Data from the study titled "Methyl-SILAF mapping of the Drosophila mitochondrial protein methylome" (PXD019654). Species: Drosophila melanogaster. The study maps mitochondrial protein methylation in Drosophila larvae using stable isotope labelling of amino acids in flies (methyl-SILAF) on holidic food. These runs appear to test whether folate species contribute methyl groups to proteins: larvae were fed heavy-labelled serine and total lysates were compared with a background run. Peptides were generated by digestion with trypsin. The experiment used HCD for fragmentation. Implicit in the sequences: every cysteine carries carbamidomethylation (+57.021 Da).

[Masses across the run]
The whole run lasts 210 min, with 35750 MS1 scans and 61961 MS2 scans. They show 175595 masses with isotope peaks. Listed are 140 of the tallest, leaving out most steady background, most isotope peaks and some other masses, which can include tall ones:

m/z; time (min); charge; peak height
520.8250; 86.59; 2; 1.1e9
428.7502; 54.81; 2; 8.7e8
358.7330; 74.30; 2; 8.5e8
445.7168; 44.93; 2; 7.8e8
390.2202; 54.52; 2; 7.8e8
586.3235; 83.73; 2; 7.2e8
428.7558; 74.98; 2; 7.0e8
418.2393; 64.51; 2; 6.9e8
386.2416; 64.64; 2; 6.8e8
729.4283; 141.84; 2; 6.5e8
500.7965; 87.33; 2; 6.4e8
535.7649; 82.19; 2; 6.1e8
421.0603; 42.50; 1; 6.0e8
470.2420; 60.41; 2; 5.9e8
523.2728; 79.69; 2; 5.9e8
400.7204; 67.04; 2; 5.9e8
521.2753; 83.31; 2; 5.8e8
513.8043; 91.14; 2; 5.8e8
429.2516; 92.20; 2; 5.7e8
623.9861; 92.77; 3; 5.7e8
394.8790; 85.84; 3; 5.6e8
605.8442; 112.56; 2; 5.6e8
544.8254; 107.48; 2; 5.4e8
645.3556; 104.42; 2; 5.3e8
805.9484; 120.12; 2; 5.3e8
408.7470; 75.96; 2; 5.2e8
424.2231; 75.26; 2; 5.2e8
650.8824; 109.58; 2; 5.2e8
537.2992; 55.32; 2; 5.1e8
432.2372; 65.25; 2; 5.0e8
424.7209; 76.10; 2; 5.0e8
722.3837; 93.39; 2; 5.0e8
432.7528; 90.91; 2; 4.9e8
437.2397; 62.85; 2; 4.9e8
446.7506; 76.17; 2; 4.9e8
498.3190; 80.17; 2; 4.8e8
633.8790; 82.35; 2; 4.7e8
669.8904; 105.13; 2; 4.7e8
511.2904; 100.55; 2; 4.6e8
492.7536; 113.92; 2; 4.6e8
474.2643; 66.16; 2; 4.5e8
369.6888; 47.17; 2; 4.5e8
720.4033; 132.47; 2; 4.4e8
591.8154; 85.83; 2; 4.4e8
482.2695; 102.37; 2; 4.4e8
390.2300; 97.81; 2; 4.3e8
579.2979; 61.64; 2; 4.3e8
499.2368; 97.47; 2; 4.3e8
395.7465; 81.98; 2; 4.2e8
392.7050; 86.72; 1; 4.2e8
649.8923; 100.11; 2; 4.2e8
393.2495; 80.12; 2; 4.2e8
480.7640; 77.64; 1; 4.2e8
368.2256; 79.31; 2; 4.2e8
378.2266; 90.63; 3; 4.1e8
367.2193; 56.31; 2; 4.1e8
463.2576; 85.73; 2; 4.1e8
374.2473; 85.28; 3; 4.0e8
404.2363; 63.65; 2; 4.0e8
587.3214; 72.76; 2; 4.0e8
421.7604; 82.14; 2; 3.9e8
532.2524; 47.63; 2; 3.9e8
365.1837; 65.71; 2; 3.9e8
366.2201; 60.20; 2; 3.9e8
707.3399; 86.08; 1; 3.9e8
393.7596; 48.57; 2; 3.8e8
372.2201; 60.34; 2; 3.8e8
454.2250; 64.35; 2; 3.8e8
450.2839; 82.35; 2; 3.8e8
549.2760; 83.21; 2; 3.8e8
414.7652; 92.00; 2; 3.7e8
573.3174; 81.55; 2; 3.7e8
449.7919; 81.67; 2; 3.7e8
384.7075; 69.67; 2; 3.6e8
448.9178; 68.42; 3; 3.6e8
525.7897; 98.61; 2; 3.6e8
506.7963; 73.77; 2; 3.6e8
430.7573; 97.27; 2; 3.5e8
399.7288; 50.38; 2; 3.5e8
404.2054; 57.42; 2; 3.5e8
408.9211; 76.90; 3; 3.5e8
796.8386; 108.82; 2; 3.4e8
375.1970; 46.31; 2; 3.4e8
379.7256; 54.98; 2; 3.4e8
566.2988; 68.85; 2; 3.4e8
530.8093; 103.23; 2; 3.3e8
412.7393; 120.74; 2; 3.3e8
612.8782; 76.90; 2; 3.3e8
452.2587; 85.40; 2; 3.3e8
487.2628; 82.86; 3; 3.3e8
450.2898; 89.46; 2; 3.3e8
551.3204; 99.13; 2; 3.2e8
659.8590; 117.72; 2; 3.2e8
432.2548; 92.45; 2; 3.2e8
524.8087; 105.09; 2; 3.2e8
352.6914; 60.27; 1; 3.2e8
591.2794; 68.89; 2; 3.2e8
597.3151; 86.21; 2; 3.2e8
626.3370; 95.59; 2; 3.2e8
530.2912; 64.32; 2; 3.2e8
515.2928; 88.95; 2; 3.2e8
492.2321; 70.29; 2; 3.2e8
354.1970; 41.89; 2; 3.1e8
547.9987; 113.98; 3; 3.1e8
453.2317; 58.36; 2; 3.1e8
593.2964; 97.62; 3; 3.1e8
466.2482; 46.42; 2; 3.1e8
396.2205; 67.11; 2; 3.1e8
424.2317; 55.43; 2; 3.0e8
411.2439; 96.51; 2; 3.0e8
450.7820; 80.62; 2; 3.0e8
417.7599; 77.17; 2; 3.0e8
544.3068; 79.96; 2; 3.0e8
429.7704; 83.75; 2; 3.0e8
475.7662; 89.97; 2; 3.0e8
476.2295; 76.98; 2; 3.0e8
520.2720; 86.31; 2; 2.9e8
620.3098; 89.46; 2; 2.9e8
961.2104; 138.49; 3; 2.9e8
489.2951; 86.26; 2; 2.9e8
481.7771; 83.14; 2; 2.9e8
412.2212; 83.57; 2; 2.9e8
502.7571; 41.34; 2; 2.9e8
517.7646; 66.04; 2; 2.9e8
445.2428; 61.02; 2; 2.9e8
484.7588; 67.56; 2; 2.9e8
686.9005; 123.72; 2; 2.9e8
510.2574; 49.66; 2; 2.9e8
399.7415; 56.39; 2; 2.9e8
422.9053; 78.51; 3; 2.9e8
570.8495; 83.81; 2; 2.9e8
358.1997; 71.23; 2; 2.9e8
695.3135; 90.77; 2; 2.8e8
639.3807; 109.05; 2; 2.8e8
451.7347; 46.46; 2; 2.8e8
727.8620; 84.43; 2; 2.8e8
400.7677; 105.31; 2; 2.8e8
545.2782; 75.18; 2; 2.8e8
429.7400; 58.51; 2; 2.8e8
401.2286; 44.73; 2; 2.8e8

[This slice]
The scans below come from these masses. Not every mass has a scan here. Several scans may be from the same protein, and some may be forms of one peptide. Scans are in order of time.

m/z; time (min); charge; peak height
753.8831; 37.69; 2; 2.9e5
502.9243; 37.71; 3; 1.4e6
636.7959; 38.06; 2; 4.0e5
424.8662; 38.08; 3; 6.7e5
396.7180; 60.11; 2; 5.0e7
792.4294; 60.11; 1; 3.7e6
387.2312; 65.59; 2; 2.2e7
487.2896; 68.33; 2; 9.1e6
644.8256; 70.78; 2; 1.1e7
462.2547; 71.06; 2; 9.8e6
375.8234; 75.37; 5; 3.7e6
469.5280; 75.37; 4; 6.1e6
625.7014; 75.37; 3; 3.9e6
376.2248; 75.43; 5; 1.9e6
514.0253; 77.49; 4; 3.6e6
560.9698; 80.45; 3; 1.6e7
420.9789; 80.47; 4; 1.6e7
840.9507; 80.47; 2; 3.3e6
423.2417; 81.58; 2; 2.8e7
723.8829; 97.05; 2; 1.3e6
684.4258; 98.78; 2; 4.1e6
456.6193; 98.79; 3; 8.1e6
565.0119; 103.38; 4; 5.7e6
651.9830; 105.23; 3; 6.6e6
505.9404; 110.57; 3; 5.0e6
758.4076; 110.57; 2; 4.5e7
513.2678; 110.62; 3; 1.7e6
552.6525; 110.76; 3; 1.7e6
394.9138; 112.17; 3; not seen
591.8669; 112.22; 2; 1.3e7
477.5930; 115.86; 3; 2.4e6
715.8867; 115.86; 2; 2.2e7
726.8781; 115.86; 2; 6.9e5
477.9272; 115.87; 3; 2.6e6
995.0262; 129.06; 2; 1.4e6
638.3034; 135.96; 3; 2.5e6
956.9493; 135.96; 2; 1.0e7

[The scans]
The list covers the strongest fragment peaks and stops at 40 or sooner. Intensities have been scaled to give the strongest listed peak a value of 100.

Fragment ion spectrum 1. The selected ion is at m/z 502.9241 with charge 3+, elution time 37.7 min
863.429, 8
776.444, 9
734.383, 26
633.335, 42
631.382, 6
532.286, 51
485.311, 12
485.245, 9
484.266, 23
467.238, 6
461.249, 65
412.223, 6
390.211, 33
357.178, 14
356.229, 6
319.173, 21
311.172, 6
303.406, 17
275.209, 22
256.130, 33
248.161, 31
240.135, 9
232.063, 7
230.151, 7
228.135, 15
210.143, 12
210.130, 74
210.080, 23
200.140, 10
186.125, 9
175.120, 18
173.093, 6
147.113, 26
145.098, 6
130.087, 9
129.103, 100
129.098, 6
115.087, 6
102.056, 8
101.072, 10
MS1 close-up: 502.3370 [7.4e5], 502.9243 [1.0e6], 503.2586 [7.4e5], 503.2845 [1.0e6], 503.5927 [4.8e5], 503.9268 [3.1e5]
Peptide call: QKTASQETTAAAGSR
Conf.: very strong, 99%
Close rivals: none in contention
Protein: Ornithine aminotransferase, mitochondrial (Oat, Q9VW26)
Fragment matches:
101.072 a1
102.056 immonium E
175.120 y1
240.135 b2-NH3
319.173 y3
390.211 y4
412.223 b4-NH3
461.249 y5
532.286 y6
633.335 y7
734.383 y8
863.429 y9

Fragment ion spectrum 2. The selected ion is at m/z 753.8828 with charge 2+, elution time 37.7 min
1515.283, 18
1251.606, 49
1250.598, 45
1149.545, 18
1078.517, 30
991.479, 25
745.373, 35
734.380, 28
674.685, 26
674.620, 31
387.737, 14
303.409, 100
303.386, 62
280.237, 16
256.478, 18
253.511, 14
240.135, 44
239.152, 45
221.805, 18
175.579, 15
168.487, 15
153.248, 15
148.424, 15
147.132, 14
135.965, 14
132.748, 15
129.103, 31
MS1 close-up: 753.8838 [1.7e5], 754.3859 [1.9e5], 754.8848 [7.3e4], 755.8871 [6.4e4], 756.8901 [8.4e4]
Peptide call: QKTASQETTAAAGSR
Conf.: strong, 90%
Close rivals: none in contention
Protein: Ornithine aminotransferase, mitochondrial (Oat, Q9VW26)
Fragment matches:
239.152 b2-H2O
240.135 b2-NH3
734.380 y8
745.373 precursor-NH3²⁺
991.479 y10
1078.517 y11
1149.545 y12
1250.598 y13
1251.606 y13 13C

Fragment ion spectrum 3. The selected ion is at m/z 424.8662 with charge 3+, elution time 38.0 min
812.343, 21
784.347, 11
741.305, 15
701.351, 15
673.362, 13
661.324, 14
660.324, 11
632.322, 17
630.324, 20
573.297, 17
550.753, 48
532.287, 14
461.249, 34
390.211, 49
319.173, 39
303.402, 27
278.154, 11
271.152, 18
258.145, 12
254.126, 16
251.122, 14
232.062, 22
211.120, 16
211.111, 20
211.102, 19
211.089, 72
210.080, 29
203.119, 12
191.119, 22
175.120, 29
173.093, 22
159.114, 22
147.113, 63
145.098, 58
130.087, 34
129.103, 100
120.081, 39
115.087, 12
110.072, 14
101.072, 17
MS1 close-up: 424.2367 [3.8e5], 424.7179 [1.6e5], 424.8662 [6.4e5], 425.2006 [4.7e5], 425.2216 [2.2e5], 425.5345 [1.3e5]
Compared with scan 1, the neutral mass is about 234.17 Da lighter. The peaks in common include that scan's y1, y3, y4, y5 and y6.
Peptide call: TASQETTAAAGSR plus a sodium ion in place of a proton (+21.982 Da), site not determined
Conf.: strong, 90%
Close rivals: none in contention
Protein: Ornithine aminotransferase, mitochondrial (Oat, Q9VW26)
Fragment matches:
101.072 immonium Q
145.098 a2
173.093 b2
175.120 y1
319.173 y3
390.211 y4
461.249 y5
532.287 y6
550.753 y11²⁺
741.305 b7
784.347 a8
812.343 b8

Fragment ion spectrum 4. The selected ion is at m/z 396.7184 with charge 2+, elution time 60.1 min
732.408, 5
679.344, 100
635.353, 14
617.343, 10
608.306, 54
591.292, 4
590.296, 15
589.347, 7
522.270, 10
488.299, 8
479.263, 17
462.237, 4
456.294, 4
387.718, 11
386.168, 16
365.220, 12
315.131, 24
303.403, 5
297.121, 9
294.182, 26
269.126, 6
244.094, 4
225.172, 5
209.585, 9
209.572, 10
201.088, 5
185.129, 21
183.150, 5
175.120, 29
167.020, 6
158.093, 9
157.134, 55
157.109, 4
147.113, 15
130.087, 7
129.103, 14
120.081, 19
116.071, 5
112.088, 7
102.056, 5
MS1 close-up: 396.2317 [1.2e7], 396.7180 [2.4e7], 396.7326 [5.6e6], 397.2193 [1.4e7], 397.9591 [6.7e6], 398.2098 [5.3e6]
Peptide call: LAENAFK
Conf.: very strong, 99%
Close rivals: none in contention
Protein: Ornithine aminotransferase, mitochondrial (Oat, Q9VW26)
Fragment matches:
102.056 immonium E
120.081 immonium F
129.103 y1-H2O
130.087 y1-NH3
147.113 y1
157.134 a2
185.129 b2
201.088 AE internal
244.094 EN internal
294.182 y2
297.121 AEN-H2O internal
315.131 AEN internal
365.220 y3
386.168 AENA internal
462.237 y4-NH3
479.263 y4
590.296 y5-H2O
608.306 y5
679.344 y6

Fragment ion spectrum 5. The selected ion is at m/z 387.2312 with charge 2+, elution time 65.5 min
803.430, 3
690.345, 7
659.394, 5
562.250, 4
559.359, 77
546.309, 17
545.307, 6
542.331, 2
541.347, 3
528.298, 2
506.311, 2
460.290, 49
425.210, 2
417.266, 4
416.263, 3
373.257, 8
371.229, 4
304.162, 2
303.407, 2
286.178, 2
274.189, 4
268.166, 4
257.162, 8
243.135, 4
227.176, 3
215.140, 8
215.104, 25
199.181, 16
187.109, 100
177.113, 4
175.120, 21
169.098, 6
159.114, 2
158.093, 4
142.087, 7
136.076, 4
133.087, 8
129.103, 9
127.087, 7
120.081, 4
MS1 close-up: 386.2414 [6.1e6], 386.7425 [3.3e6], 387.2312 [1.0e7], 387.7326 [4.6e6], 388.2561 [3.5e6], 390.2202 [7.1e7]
Peptide call: DVVSVVR
Conf.: very strong, 99%
Close rivals: none in contention
Protein: Ornithine aminotransferase, mitochondrial (Oat, Q9VW26)
Fragment matches:
158.093 y1-NH3
175.120 y1
187.109 a2
215.104 b2
257.162 y2-NH3
274.189 y2
286.178 a3
373.257 y3
460.290 y4
541.347 y5-H2O
542.331 y5-NH3
559.359 y5

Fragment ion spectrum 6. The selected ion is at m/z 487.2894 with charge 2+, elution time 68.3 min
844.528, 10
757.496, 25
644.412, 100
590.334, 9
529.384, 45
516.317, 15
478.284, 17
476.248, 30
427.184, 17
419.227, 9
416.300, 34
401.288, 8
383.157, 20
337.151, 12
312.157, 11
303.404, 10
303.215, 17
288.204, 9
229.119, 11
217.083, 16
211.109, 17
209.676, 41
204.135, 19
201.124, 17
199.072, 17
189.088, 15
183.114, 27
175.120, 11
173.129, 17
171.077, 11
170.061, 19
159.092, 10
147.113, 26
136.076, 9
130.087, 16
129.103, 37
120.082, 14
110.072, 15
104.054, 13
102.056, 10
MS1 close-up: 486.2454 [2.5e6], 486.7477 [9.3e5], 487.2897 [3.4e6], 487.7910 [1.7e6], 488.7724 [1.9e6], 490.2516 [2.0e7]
Peptide call: ESIDIIRK
Conf.: very strong, 99%
Close rivals: none in contention
Protein: Ornithine aminotransferase, mitochondrial (Oat, Q9VW26)
Fragment matches:
102.056 a1
129.103 y1-H2O
130.087 y1-NH3
147.113 y1
173.129 SI-CO internal
183.114 SI-H2O internal
189.088 a2
199.072 b2-H2O
201.124 SI internal
217.083 b2
229.119 ID internal
303.215 y2
312.157 b3-H2O
416.300 y3
427.184 b4-H2O
478.284 precursor-H2O²⁺
529.384 y4
644.412 y5
757.496 y6
844.528 y7

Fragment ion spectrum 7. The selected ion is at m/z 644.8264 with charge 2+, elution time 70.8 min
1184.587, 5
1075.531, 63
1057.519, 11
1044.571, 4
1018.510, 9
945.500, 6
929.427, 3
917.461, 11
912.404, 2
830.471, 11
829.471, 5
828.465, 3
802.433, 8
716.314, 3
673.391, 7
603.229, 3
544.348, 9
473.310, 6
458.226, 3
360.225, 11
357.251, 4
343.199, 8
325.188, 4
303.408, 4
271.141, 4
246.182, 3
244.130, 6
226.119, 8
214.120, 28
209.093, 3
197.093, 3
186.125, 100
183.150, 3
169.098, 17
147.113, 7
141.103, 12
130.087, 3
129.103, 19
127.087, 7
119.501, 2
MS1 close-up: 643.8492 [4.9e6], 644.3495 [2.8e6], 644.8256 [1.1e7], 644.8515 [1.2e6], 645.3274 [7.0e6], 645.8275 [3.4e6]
Peptide call: NVGTDEEALNVK
Conf.: very strong, 99%
Close rivals: none in contention
Protein: Cuticle protein DCP7 (Lcp65Af, P92194)
Fragment matches:
129.103 y1-H2O
130.087 y1-NH3
147.113 y1
186.125 a2
197.093 b2-NH3
214.120 b2
246.182 y2
271.141 b3
343.199 y3-NH3
360.225 y3
473.310 y4
544.348 y5
673.391 y6
802.433 y7
912.404 b9-NH3
917.461 y8
929.427 b9
1018.510 y9
1057.519 y10-H2O
1075.531 y10

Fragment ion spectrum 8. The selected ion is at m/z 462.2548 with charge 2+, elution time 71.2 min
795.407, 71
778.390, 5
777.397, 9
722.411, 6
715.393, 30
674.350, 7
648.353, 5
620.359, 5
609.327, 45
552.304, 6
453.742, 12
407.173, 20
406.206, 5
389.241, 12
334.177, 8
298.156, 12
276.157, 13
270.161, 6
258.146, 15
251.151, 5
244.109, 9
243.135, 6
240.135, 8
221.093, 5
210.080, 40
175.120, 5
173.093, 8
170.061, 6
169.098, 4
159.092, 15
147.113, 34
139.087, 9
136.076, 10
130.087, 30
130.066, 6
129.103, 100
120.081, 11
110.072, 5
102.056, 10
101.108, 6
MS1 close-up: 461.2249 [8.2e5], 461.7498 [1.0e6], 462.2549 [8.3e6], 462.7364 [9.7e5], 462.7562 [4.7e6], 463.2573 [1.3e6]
Peptide call: KWGYLEK
Conf.: very strong, 99%
Close rivals: none in contention
Protein: Ornithine aminotransferase, mitochondrial (Oat, Q9VW26)
Fragment matches:
101.108 a1
102.056 immonium E
129.103 y1-H2O
130.087 y1-NH3
136.076 immonium Y
147.113 y1
159.092 immonium W
221.093 GY internal
243.135 LE internal
244.109 WG internal
258.146 y2-H2O
276.157 y2
298.156 b2-NH3
334.177 GYL internal
389.241 y3
407.173 WGY internal
453.742 precursor-NH3²⁺
552.304 y4
609.327 y5
620.359 a5
648.353 b5
777.397 b6
795.407 y6

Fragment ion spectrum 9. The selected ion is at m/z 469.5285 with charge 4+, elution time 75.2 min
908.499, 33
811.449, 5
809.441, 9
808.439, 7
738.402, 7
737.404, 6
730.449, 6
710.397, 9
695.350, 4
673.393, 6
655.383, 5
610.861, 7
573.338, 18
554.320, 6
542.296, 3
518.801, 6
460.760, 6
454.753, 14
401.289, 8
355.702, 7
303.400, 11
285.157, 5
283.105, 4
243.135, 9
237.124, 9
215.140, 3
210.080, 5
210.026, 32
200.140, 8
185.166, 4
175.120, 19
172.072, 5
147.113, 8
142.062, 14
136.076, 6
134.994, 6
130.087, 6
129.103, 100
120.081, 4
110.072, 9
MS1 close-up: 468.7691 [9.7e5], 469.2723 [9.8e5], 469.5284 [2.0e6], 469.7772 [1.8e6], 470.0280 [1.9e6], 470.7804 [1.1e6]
Peptide call: LKENGLLAKPTHGDIIR
Conf.: very strong, 99%
Close rivals: none in contention
Protein: Ornithine aminotransferase, mitochondrial (Oat, Q9VW26)
Fragment matches:
110.072 immonium H
175.120 y1
285.157 NGL internal
355.702 y6²⁺
401.289 y3
454.753 y8²⁺
518.801 y9²⁺
542.296 b5
554.320 y10²⁺
573.338 y5
610.861 y11²⁺
655.383 b6
710.397 y6
811.449 y7
908.499 y8

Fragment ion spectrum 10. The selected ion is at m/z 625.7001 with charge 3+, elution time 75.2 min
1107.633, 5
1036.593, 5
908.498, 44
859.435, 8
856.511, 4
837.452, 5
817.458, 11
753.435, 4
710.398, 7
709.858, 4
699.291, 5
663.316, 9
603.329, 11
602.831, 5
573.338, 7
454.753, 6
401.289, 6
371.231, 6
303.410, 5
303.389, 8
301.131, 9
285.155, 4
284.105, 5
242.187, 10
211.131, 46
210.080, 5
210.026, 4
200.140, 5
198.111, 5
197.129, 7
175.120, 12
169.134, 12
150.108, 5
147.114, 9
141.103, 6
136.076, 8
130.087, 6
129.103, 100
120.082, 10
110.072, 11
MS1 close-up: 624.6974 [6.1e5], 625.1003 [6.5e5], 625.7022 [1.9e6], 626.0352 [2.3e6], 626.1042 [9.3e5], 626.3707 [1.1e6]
The same neutral mass as scan 9, at another charge and at about the same time. Recurring here: scan 9's y1, y3, y5, y6, y8 and y8²⁺.
Peptide call: LKENGLLAKPTHGDIIR
Conf.: very strong, 99%
Close rivals: none in contention
Protein: Ornithine aminotransferase, mitochondrial (Oat, Q9VW26)
Fragment matches:
110.072 immonium H
175.120 y1
242.187 b2
285.155 NGL internal
371.231 b3
401.289 y3
454.753 y8²⁺
573.338 y5
710.398 y6
817.458 y15²⁺
908.498 y8
1036.593 y9
1107.633 y10

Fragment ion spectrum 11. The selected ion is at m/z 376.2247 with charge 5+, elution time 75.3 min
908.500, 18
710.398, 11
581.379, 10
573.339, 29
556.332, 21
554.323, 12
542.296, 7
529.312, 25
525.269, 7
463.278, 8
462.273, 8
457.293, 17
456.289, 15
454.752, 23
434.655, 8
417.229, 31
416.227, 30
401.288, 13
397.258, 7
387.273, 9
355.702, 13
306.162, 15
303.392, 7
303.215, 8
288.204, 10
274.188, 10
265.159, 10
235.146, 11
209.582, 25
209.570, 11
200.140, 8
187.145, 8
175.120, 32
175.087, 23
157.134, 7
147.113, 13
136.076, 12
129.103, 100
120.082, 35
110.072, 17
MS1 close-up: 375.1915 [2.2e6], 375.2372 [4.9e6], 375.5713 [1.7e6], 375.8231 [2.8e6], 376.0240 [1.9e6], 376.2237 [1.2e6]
Peptide call: LKENGLLAKPTHGDIIR as its M+2 isotope
Conf.: very strong, 98%
Close rivals: none in contention
Protein: Ornithine aminotransferase, mitochondrial (Oat, Q9VW26)
Fragment matches:
110.072 immonium H
175.120 y1
288.204 y2
355.702 y6²⁺
401.288 y3
454.752 y8²⁺
525.269 b5-NH3
542.296 b5
554.323 y10²⁺
573.339 y5
710.398 y6
908.500 y8

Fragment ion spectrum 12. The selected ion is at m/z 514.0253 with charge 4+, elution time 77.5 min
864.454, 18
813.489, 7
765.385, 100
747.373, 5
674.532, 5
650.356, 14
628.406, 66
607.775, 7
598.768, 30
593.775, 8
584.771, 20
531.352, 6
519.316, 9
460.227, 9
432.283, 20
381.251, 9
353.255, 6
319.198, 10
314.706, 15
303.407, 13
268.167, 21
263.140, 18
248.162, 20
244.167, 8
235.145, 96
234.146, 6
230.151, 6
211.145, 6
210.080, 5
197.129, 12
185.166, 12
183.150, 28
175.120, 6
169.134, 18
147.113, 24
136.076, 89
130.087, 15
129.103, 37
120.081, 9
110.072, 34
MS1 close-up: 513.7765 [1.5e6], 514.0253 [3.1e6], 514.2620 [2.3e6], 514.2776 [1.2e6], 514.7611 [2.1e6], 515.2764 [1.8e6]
Peptide call: ENKYGAHNYHPLPVALTK as its M+1 isotope
Conf.: strong, 90%
Close rivals: none in contention
Protein: Ornithine aminotransferase, mitochondrial (Oat, Q9VW26)
Fragment matches:
110.072 immonium H
129.103 y1-H2O
130.087 y1-NH3
136.076 immonium Y
147.113 y1
230.151 y2-H2O
248.162 y2
268.167 PVA internal
314.706 y6²⁺
381.251 LPVA internal
432.283 y4
531.352 y5
598.768 b10-H2O²⁺
607.775 b10²⁺
628.406 y6

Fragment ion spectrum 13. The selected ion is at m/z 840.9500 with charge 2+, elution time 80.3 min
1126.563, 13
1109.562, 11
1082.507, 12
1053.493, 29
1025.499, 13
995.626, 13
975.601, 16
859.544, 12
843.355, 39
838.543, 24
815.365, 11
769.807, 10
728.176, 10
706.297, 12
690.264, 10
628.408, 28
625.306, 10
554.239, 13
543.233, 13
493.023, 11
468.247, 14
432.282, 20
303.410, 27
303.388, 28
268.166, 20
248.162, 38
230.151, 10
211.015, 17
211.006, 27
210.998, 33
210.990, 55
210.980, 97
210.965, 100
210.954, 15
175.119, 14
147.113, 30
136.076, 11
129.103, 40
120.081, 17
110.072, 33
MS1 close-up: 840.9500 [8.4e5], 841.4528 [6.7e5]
Peptide call: YGAHNYHPLPVALTK
Conf.: very strong, 99%
Close rivals: none in contention
Protein: Ornithine aminotransferase, mitochondrial (Oat, Q9VW26)
Fragment matches:
110.072 immonium H
129.103 y1-H2O
136.076 immonium Y
147.113 y1
230.151 y2-H2O
248.162 y2
268.166 PVA internal
432.282 y4
543.233 b5
625.306 b11²⁺
628.408 y6
706.297 b6
815.365 a7
838.543 y8
843.355 b7
975.601 y9
1025.499 a9
1053.493 b9

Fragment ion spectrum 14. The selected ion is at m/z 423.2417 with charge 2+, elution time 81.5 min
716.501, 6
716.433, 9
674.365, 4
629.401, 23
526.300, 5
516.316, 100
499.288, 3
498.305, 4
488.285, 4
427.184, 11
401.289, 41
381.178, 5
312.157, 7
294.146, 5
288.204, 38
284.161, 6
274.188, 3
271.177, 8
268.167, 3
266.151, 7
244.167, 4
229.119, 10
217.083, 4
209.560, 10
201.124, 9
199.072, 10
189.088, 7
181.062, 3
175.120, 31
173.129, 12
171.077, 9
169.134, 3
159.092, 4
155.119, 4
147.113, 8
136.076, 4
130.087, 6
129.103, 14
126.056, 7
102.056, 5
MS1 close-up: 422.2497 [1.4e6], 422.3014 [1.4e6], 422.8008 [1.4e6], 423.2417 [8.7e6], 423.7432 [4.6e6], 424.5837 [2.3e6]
Compared with scan 6, the neutral mass is about 128.10 Da lighter. The peaks in common include scan 6's b2. Moved by the same mass: that scan's y2 to 175.120 (y1 here), y3 to 288.204 (y2 here), y4 to 401.289 (y3 here), y5 to 516.316 (y4 here), y6 to 629.401 (y5 here).
Peptide call: ESIDIIR
Conf.: very strong, 99%
Close rivals: none in contention
Protein: Ornithine aminotransferase, mitochondrial (Oat, Q9VW26)
Fragment matches:
102.056 a1
173.129 SI-CO internal
175.120 y1
189.088 a2
199.072 b2-H2O
201.124 SI internal
217.083 b2
229.119 ID internal
271.177 y2-NH3
288.204 y2
312.157 b3-H2O
401.289 y3
427.184 b4-H2O
498.305 y4-H2O
499.288 y4-NH3
516.316 y4
629.401 y5
716.433 y6

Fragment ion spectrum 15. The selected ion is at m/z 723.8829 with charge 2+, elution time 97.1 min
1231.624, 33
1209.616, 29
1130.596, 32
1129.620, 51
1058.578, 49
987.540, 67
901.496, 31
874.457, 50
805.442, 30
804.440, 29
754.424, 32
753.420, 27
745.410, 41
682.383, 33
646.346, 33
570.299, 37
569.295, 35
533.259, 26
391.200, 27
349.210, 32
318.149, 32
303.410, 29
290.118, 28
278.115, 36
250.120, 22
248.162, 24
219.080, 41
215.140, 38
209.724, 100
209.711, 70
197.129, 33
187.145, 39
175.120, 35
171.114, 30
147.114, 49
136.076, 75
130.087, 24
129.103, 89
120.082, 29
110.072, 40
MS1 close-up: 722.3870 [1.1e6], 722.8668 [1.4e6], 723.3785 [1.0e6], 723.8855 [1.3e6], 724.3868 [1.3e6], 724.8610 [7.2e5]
Peptide call: VAM(+15.99)AALEVLQEEK
Conf.: very strong, 99%
Close rivals: none in contention
Protein: Ornithine aminotransferase, mitochondrial (Oat, Q9VW26)
Fragment matches:
129.103 y1-H2O
130.087 y1-NH3
147.114 y1
171.114 b2
290.118 AM(+15.99)A internal
318.149 b3
533.259 y4
646.346 y5
745.410 y6
874.457 y7
987.540 y8
1058.578 y9
1129.620 y10

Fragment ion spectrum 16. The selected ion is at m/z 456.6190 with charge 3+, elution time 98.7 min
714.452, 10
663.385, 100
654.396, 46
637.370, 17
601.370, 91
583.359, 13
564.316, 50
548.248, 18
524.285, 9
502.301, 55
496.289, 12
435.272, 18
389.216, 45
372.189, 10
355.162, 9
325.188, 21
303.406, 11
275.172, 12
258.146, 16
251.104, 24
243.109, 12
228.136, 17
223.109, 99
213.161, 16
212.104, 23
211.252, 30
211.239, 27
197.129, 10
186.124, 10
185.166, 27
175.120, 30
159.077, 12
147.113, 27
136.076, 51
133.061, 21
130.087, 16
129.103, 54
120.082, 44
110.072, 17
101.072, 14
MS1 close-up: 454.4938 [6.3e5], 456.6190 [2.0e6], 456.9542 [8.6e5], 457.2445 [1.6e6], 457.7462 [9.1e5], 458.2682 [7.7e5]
Peptide call: GKGLLNAIVINQK
Conf.: very strong, 99%
Close rivals: none in contention
Protein: Ornithine aminotransferase, mitochondrial (Oat, Q9VW26)
Fragment matches:
101.072 immonium Q
129.103 y1-H2O
130.087 y1-NH3
147.113 y1
186.124 b2
258.146 y2-NH3
275.172 y2
372.189 y3-NH3
389.216 y3
502.301 y4
583.359 b6
601.370 y5
637.370 b7-NH3
654.396 b7
714.452 y6

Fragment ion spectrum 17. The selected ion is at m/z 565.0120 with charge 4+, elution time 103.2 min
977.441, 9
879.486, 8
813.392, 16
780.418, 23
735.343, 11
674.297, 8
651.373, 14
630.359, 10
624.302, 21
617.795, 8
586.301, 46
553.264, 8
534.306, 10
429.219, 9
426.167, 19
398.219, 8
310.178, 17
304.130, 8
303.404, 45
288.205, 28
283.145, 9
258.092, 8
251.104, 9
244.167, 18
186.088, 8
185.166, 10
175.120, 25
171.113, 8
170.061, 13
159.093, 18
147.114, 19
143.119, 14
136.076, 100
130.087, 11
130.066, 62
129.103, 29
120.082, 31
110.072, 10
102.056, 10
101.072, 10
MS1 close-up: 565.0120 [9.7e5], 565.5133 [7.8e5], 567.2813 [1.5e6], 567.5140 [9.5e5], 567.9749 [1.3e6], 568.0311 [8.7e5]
Peptide call: YFDYLSAYSAVNQGHCHPK
Conf.: strong, 90%
Close rivals: none in contention
Protein: Ornithine aminotransferase, mitochondrial (Oat, Q9VW26)
Fragment matches:
101.072 immonium Q
110.072 immonium H
120.082 immonium F
129.103 y1-H2O
130.087 y1-NH3
136.076 immonium Y
147.114 y1
244.167 y2
283.145 a2
426.167 b3
617.795 y11²⁺
735.343 y6
977.441 y8
Looks chimeric with: IHFATDQVEIEVYK (3+), giving y2 310.178, b3 398.219, y5 651.373, y6 780.418, b7 813.392, y7 879.486

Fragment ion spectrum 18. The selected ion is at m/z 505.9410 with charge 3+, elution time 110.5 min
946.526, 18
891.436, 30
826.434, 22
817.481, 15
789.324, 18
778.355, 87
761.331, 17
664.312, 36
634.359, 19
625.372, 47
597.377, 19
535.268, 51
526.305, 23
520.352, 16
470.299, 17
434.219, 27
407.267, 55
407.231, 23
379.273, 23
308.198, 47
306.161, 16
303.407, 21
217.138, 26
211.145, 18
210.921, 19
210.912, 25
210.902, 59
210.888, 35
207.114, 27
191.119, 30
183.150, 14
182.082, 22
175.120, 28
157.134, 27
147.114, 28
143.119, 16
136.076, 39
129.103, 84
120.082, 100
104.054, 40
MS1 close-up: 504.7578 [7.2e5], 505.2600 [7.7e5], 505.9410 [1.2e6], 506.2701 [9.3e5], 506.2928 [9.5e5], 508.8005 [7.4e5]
Peptide call: FAPPLVINETQMR
Conf.: very strong, 99%
Close rivals: none in contention
Protein: Ornithine aminotransferase, mitochondrial (Oat, Q9VW26)
Fragment matches:
104.054 immonium M
120.082 immonium F
175.120 y1
183.150 PL-CO internal
191.119 a2
211.145 PL internal
306.161 y2
308.198 PPL internal
407.267 PPLV internal
434.219 y3
520.352 PPLVI internal
526.305 b5
535.268 y4
597.377 a6
625.372 b6
664.312 y5
761.331 y6-NH3
778.355 y6
891.436 y7

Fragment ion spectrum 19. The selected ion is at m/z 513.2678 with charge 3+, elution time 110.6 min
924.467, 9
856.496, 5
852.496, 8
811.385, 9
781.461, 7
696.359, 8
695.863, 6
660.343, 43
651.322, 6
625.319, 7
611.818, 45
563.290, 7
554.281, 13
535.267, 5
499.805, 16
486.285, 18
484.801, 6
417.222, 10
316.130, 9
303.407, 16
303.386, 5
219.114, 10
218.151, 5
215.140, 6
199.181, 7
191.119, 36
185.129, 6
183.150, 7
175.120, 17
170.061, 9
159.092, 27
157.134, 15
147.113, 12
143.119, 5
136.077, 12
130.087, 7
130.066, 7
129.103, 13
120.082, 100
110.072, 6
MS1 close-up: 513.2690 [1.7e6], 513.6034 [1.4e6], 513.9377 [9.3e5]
Peptide call: FAPPLVINETQMR, carrying a sodium ion in place of a proton (+21.982 Da) at an undetermined site
Conf.: strong, 90%
Close rivals: none in contention
Protein: Ornithine aminotransferase, mitochondrial (Oat, Q9VW26)
Fragment matches:
120.082 immonium F
175.120 y1
191.119 a2
219.114 b2
535.267 y4
554.281 y9-H2O²⁺
563.290 y9²⁺
611.818 y10²⁺
660.343 y11²⁺
695.863 y12²⁺
696.359 y12²⁺ 13C
852.496 b8

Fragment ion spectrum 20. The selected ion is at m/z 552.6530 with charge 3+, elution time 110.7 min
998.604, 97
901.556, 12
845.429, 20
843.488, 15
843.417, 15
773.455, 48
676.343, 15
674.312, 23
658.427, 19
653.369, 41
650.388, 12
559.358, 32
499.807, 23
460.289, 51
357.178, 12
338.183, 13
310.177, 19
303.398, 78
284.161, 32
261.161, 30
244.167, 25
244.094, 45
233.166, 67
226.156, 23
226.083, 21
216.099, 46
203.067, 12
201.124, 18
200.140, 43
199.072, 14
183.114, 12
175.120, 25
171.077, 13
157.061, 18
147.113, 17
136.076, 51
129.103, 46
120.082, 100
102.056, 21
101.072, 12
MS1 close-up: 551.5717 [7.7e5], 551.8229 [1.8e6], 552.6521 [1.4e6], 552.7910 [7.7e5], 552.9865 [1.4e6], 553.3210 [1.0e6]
Against scan 5, this peptide measures about 882.49 Da heavier. The peaks in common include scan 5's y1, y4 and y5.
Peptide call: NELSTLPKDVVSVVR
Conf.: very strong, 99%
Close rivals: none in contention
Protein: Ornithine aminotransferase, mitochondrial (Oat, Q9VW26)
Fragment matches:
102.056 immonium E
175.120 y1
216.099 a2
226.083 b2-H2O
244.094 b2
357.178 b3
460.289 y4
499.807 y9²⁺
559.358 y5
650.388 y12²⁺
658.427 y6
773.455 y7
901.556 y8
998.604 y9

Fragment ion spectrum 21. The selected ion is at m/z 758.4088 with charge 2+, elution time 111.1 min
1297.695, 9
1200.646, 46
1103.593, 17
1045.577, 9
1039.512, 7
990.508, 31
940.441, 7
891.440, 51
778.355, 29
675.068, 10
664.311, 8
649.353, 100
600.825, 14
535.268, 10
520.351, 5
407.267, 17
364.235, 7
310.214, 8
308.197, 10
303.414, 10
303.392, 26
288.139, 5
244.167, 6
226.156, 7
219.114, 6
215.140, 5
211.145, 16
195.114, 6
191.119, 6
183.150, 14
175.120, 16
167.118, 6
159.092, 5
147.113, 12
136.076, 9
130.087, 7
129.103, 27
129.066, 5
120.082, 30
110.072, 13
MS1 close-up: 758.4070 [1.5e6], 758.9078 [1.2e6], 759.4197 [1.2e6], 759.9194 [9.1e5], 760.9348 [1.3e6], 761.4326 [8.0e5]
The same neutral mass as scan 18, at another charge. Recurring here: scan 18's y1, y4, y5, y6 and y7.
Peptide call: FAPPLVINETQMR
Conf.: very strong, 99%
Close rivals: none in contention
Protein: Ornithine aminotransferase, mitochondrial (Oat, Q9VW26)
Fragment matches:
120.082 immonium F
167.118 PP-CO internal
175.120 y1
183.150 PL-CO internal
191.119 a2
195.114 PP internal
211.145 PL internal
219.114 b2
308.197 PPL internal
310.214 PLV internal
407.267 PPLV internal
520.351 PPLVI internal
535.268 y4
600.825 y10²⁺
649.353 y11²⁺
664.311 y5
778.355 y6
891.440 y7
990.508 y8
1103.593 y9
1200.646 y10
1297.695 y11

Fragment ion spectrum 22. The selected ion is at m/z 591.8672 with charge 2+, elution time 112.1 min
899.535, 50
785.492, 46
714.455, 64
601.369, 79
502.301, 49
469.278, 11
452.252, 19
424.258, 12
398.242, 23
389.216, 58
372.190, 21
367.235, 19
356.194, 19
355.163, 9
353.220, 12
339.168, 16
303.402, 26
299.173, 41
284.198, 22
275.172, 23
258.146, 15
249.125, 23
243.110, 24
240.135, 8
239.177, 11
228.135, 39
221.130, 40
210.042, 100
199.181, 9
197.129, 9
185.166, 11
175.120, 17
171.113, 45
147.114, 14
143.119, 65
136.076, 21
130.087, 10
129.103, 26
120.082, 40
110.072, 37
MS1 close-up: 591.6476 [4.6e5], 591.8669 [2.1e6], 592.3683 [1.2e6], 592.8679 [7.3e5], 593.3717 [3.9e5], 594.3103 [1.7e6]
Relative to scan 16, this peptide measures about 185.12 Da lighter. Shared peaks include scan 16's y1, y2, y3, y4, y5 and y6. Shifted by that mass: that scan's b6 to 398.242 (b4 here), b7 to 469.278 (b5 here).
Peptide call: GLLNAIVINQK
Conf.: very strong, 99%
Close rivals: none in contention
Protein: Ornithine aminotransferase, mitochondrial (Oat, Q9VW26)
Fragment matches:
129.103 y1-H2O
130.087 y1-NH3
143.119 a2
147.114 y1
171.113 b2
228.135 LN internal
243.110 NQ internal
258.146 y2-NH3
275.172 y2
284.198 b3
299.173 LNA internal
356.194 INQ internal
372.190 y3-NH3
389.216 y3
398.242 b4
452.252 b5-NH3
469.278 b5
502.301 y4
601.369 y5
714.455 y6
785.492 y7
899.535 y8

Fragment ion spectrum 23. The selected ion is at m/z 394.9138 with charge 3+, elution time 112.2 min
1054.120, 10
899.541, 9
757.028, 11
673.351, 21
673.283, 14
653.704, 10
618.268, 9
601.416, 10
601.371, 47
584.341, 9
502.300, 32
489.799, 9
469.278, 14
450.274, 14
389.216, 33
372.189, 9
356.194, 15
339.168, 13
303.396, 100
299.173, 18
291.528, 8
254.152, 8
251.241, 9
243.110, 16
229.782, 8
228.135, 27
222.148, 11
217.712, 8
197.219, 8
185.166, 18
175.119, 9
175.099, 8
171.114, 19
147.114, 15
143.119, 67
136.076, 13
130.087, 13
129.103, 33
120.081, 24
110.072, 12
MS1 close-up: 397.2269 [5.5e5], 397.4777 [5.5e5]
The same neutral mass as scan 22, in a different charge state and at about the same time. The peaks in common include scan 22's b2, b5, y1, y3, y4, y5 and y8.
Peptide call: GLLNAIVINQK
Conf.: very strong, 99%
Close rivals: none in contention
Protein: Ornithine aminotransferase, mitochondrial (Oat, Q9VW26)
Fragment matches:
129.103 y1-H2O
130.087 y1-NH3
143.119 a2
147.114 y1
171.114 b2
299.173 LNA internal
356.194 INQ internal
372.189 y3-NH3
389.216 y3
450.274 y8²⁺
469.278 b5
502.300 y4
584.341 y5-NH3
601.371 y5
899.541 y8

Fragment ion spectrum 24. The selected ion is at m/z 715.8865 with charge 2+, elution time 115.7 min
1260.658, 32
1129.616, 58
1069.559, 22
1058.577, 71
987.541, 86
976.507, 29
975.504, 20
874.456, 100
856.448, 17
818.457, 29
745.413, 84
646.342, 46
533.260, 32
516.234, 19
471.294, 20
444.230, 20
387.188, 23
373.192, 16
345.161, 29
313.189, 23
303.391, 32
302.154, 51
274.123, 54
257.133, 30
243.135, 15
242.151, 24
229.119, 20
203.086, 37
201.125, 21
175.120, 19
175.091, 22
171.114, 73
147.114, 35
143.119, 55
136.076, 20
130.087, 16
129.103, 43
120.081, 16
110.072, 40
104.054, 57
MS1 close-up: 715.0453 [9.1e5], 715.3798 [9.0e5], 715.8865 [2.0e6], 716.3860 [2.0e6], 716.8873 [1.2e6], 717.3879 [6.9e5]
Relative to scan 15, the neutral mass is about 15.99 Da lighter. The peaks in common include that scan's y1, y4, y5, y6, y7, y8, y9 and y10. Moved by the same mass: that scan's b3 to 302.154.
Peptide call: VAMAALEVLQEEK
Conf.: very strong, 99%
Close rivals: none in contention
Protein: Ornithine aminotransferase, mitochondrial (Oat, Q9VW26)
Fragment matches:
104.054 immonium M
129.103 y1-H2O
130.087 y1-NH3
143.119 a2
147.114 y1
171.114 b2
175.091 AM-CO internal
201.125 EV-CO internal
203.086 AM internal
229.119 EV internal
242.151 LQ internal
243.135 LE internal
274.123 AMA internal
302.154 b3
345.161 AMAA internal
373.192 b4
387.188 y3-H2O
444.230 b5
516.234 y4-NH3
533.260 y4
646.342 y5
745.413 y6
856.448 y7-H2O
874.456 y7
987.541 y8
1058.577 y9
1129.616 y10
1260.658 y11

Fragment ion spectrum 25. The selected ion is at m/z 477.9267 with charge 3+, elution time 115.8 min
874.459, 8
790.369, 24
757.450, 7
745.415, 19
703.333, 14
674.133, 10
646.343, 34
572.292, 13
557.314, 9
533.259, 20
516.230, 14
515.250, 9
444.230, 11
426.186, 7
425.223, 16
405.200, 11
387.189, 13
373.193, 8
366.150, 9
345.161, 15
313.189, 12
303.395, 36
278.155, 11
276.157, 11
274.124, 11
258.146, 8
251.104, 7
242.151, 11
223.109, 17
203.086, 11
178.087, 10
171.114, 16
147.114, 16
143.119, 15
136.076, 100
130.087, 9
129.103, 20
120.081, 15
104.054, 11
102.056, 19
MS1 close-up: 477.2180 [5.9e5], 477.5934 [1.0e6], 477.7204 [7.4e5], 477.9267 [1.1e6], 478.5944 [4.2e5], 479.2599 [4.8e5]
Peptide call: VAMAALEVLQEEK as its M+1 isotope
Conf.: very strong, 99%
Close rivals: none in contention
Protein: Ornithine aminotransferase, mitochondrial (Oat, Q9VW26)
Fragment matches:
102.056 immonium E
104.054 immonium M
129.103 y1-H2O
130.087 y1-NH3
143.119 a2
147.114 y1
171.114 b2
258.146 y2-H2O
274.124 AMA internal
276.157 y2
345.161 AMAA internal
373.193 b4
387.189 y3-H2O
405.200 y3
444.230 b5
515.250 y4-H2O
516.230 y4-NH3
533.259 y4
557.314 b6
646.343 y5
745.415 y6
874.459 y7

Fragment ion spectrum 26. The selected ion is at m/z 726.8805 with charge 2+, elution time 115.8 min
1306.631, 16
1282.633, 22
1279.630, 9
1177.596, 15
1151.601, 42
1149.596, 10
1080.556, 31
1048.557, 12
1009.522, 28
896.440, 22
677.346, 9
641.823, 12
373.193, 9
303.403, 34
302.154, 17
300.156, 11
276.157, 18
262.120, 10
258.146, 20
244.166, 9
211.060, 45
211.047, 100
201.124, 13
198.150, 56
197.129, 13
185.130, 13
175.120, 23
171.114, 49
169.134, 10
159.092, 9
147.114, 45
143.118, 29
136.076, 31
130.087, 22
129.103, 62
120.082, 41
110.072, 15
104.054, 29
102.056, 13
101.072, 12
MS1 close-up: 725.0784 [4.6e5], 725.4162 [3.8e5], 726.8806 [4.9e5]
Relative to scan 24, the neutral mass is about 21.99 Da heavier. Recurring here: that scan's b2, b3, b4 and y1. Shifted by that mass: scan 24's y7 to 896.440, y8 to 1009.522, y9 to 1080.556, y10 to 1151.601, y11 to 1282.633.
Peptide call: VAMAALEVLQEEK and a sodium ion in place of a proton (+21.982 Da), position not fixed by the fragments
Conf.: strong, 90%
Close rivals: none in contention
Protein: Ornithine aminotransferase, mitochondrial (Oat, Q9VW26)
Fragment matches:
101.072 immonium Q
102.056 immonium E
104.054 immonium M
129.103 y1-H2O
130.087 y1-NH3
143.118 a2
147.114 y1
171.114 b2
185.130 AL internal
258.146 y2-H2O
276.157 y2
302.154 b3
373.193 b4
641.823 y11²⁺
677.346 y12²⁺
896.440 y7
1009.522 y8
1048.557 b10
1080.556 y9
1149.596 a11
1151.601 y10
1177.596 b11
1282.633 y11
1306.631 b12

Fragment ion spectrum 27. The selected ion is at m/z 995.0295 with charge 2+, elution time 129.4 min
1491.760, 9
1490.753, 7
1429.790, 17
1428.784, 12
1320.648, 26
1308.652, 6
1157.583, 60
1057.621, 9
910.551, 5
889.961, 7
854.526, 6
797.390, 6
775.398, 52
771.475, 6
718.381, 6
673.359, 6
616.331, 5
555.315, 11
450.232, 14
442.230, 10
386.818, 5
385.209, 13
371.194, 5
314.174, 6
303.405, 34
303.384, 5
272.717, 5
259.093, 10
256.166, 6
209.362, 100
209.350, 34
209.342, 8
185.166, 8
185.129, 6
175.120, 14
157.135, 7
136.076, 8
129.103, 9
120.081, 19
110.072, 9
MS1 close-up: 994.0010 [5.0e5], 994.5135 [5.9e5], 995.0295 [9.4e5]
Peptide call: no confident match
Part of the spectrum fits: AIAELGIYPAVDPLDSTSR (2+), giving y1 175.120, b2 185.129, b3 256.166, b4 385.209, y4 450.232, b6 555.315, y7 775.398, y11 1157.583, y12 1320.648, y14 1490.753

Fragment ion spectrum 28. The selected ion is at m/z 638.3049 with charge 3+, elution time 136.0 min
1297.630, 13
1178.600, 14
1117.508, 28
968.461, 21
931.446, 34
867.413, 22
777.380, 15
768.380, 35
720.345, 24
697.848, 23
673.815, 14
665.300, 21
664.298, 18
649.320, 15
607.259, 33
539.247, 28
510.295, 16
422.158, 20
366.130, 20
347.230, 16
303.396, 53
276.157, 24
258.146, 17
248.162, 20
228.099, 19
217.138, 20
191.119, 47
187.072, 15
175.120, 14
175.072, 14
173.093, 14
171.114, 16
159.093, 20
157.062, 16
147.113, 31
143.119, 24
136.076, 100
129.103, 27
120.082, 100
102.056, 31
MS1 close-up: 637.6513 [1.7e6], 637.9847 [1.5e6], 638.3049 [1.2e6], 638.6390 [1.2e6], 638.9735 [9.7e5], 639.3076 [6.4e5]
Peptide call: AFYSDVLGEYEEYVTK
Conf.: strong, 90%
Close rivals: none in contention
Protein: Ornithine aminotransferase, mitochondrial (Oat, Q9VW26)
Fragment matches:
102.056 immonium E
120.082 immonium F
129.103 y1-H2O
136.076 immonium Y
143.119 LG-CO internal
147.113 y1
171.114 LG internal
187.072 GE internal
191.119 a2
248.162 y2
347.230 y3
366.130 YSD internal
422.158 EYE internal
510.295 y4
665.300 b6-H2O
768.380 y6
931.446 y7
1117.508 y9

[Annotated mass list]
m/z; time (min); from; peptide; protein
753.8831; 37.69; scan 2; QKTASQETTAAAGSR; Oat
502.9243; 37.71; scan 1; QKTASQETTAAAGSR; Oat
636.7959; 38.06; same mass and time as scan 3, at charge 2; TASQETTAAAGSR plus a sodium ion in place of a proton (+21.982 Da), site not determined; Oat
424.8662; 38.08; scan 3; TASQETTAAAGSR + a sodium ion in place of a proton (+21.982 Da) (site open); Oat
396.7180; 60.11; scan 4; LAENAFK; Oat
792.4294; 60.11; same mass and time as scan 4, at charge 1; LAENAFK; Oat
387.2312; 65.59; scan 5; DVVSVVR; Oat
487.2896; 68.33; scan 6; ESIDIIRK; Oat
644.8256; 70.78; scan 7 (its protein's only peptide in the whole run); NVGTDEEALNVK; Lcp65Af (rests on one peptide)
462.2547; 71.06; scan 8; KWGYLEK; Oat
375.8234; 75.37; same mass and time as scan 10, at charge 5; LKENGLLAKPTHGDIIR; Oat
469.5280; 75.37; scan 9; LKENGLLAKPTHGDIIR; Oat
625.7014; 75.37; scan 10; LKENGLLAKPTHGDIIR; Oat
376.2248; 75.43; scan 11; LKENGLLAKPTHGDIIR as its M+2 isotope; Oat
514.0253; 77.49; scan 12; ENKYGAHNYHPLPVALTK as its M+1 isotope; Oat
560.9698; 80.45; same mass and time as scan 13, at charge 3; YGAHNYHPLPVALTK; Oat
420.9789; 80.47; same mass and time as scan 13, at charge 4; YGAHNYHPLPVALTK; Oat
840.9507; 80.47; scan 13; YGAHNYHPLPVALTK; Oat
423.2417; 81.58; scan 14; ESIDIIR; Oat
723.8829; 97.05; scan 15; VAM(+15.99)AALEVLQEEK; Oat
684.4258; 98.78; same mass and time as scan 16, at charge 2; GKGLLNAIVINQK; Oat
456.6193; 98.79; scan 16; GKGLLNAIVINQK; Oat
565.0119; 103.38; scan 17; YFDYLSAYSAVNQGHCHPK; Oat
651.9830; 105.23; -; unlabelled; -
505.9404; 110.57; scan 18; FAPPLVINETQMR; Oat
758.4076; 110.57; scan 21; FAPPLVINETQMR; Oat
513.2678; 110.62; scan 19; FAPPLVINETQMR with a sodium ion in place of a proton (+21.982 Da) (unlocalised); Oat
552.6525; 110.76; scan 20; NELSTLPKDVVSVVR; Oat
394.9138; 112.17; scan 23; GLLNAIVINQK; Oat
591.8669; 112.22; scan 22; GLLNAIVINQK; Oat
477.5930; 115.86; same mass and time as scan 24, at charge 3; VAMAALEVLQEEK; Oat
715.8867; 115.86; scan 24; VAMAALEVLQEEK; Oat
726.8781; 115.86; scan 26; VAMAALEVLQEEK plus a sodium ion in place of a proton (+21.982 Da), site not determined; Oat
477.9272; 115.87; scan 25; VAMAALEVLQEEK as its M+1 isotope; Oat
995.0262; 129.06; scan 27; unlabelled; -
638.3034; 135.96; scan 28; AFYSDVLGEYEEYVTK; Oat
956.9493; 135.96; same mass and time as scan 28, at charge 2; AFYSDVLGEYEEYVTK; Oat

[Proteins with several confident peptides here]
- Scans 1, 2, 3, 4, 5, 6, 8, 9, 10, 11, 12, 13, 14, 15, 16, 17, 18, 19, 20, 21, 22, 23, 24, 25, 26 and 28: 17 peptides of Ornithine aminotransferase, mitochondrial (Oat, Q9VW26). These scans cover residues 19-33, 41-58, 72-90, 108-123, 149-155, 326-345, 352-379 and 389-426 of its 431 residues.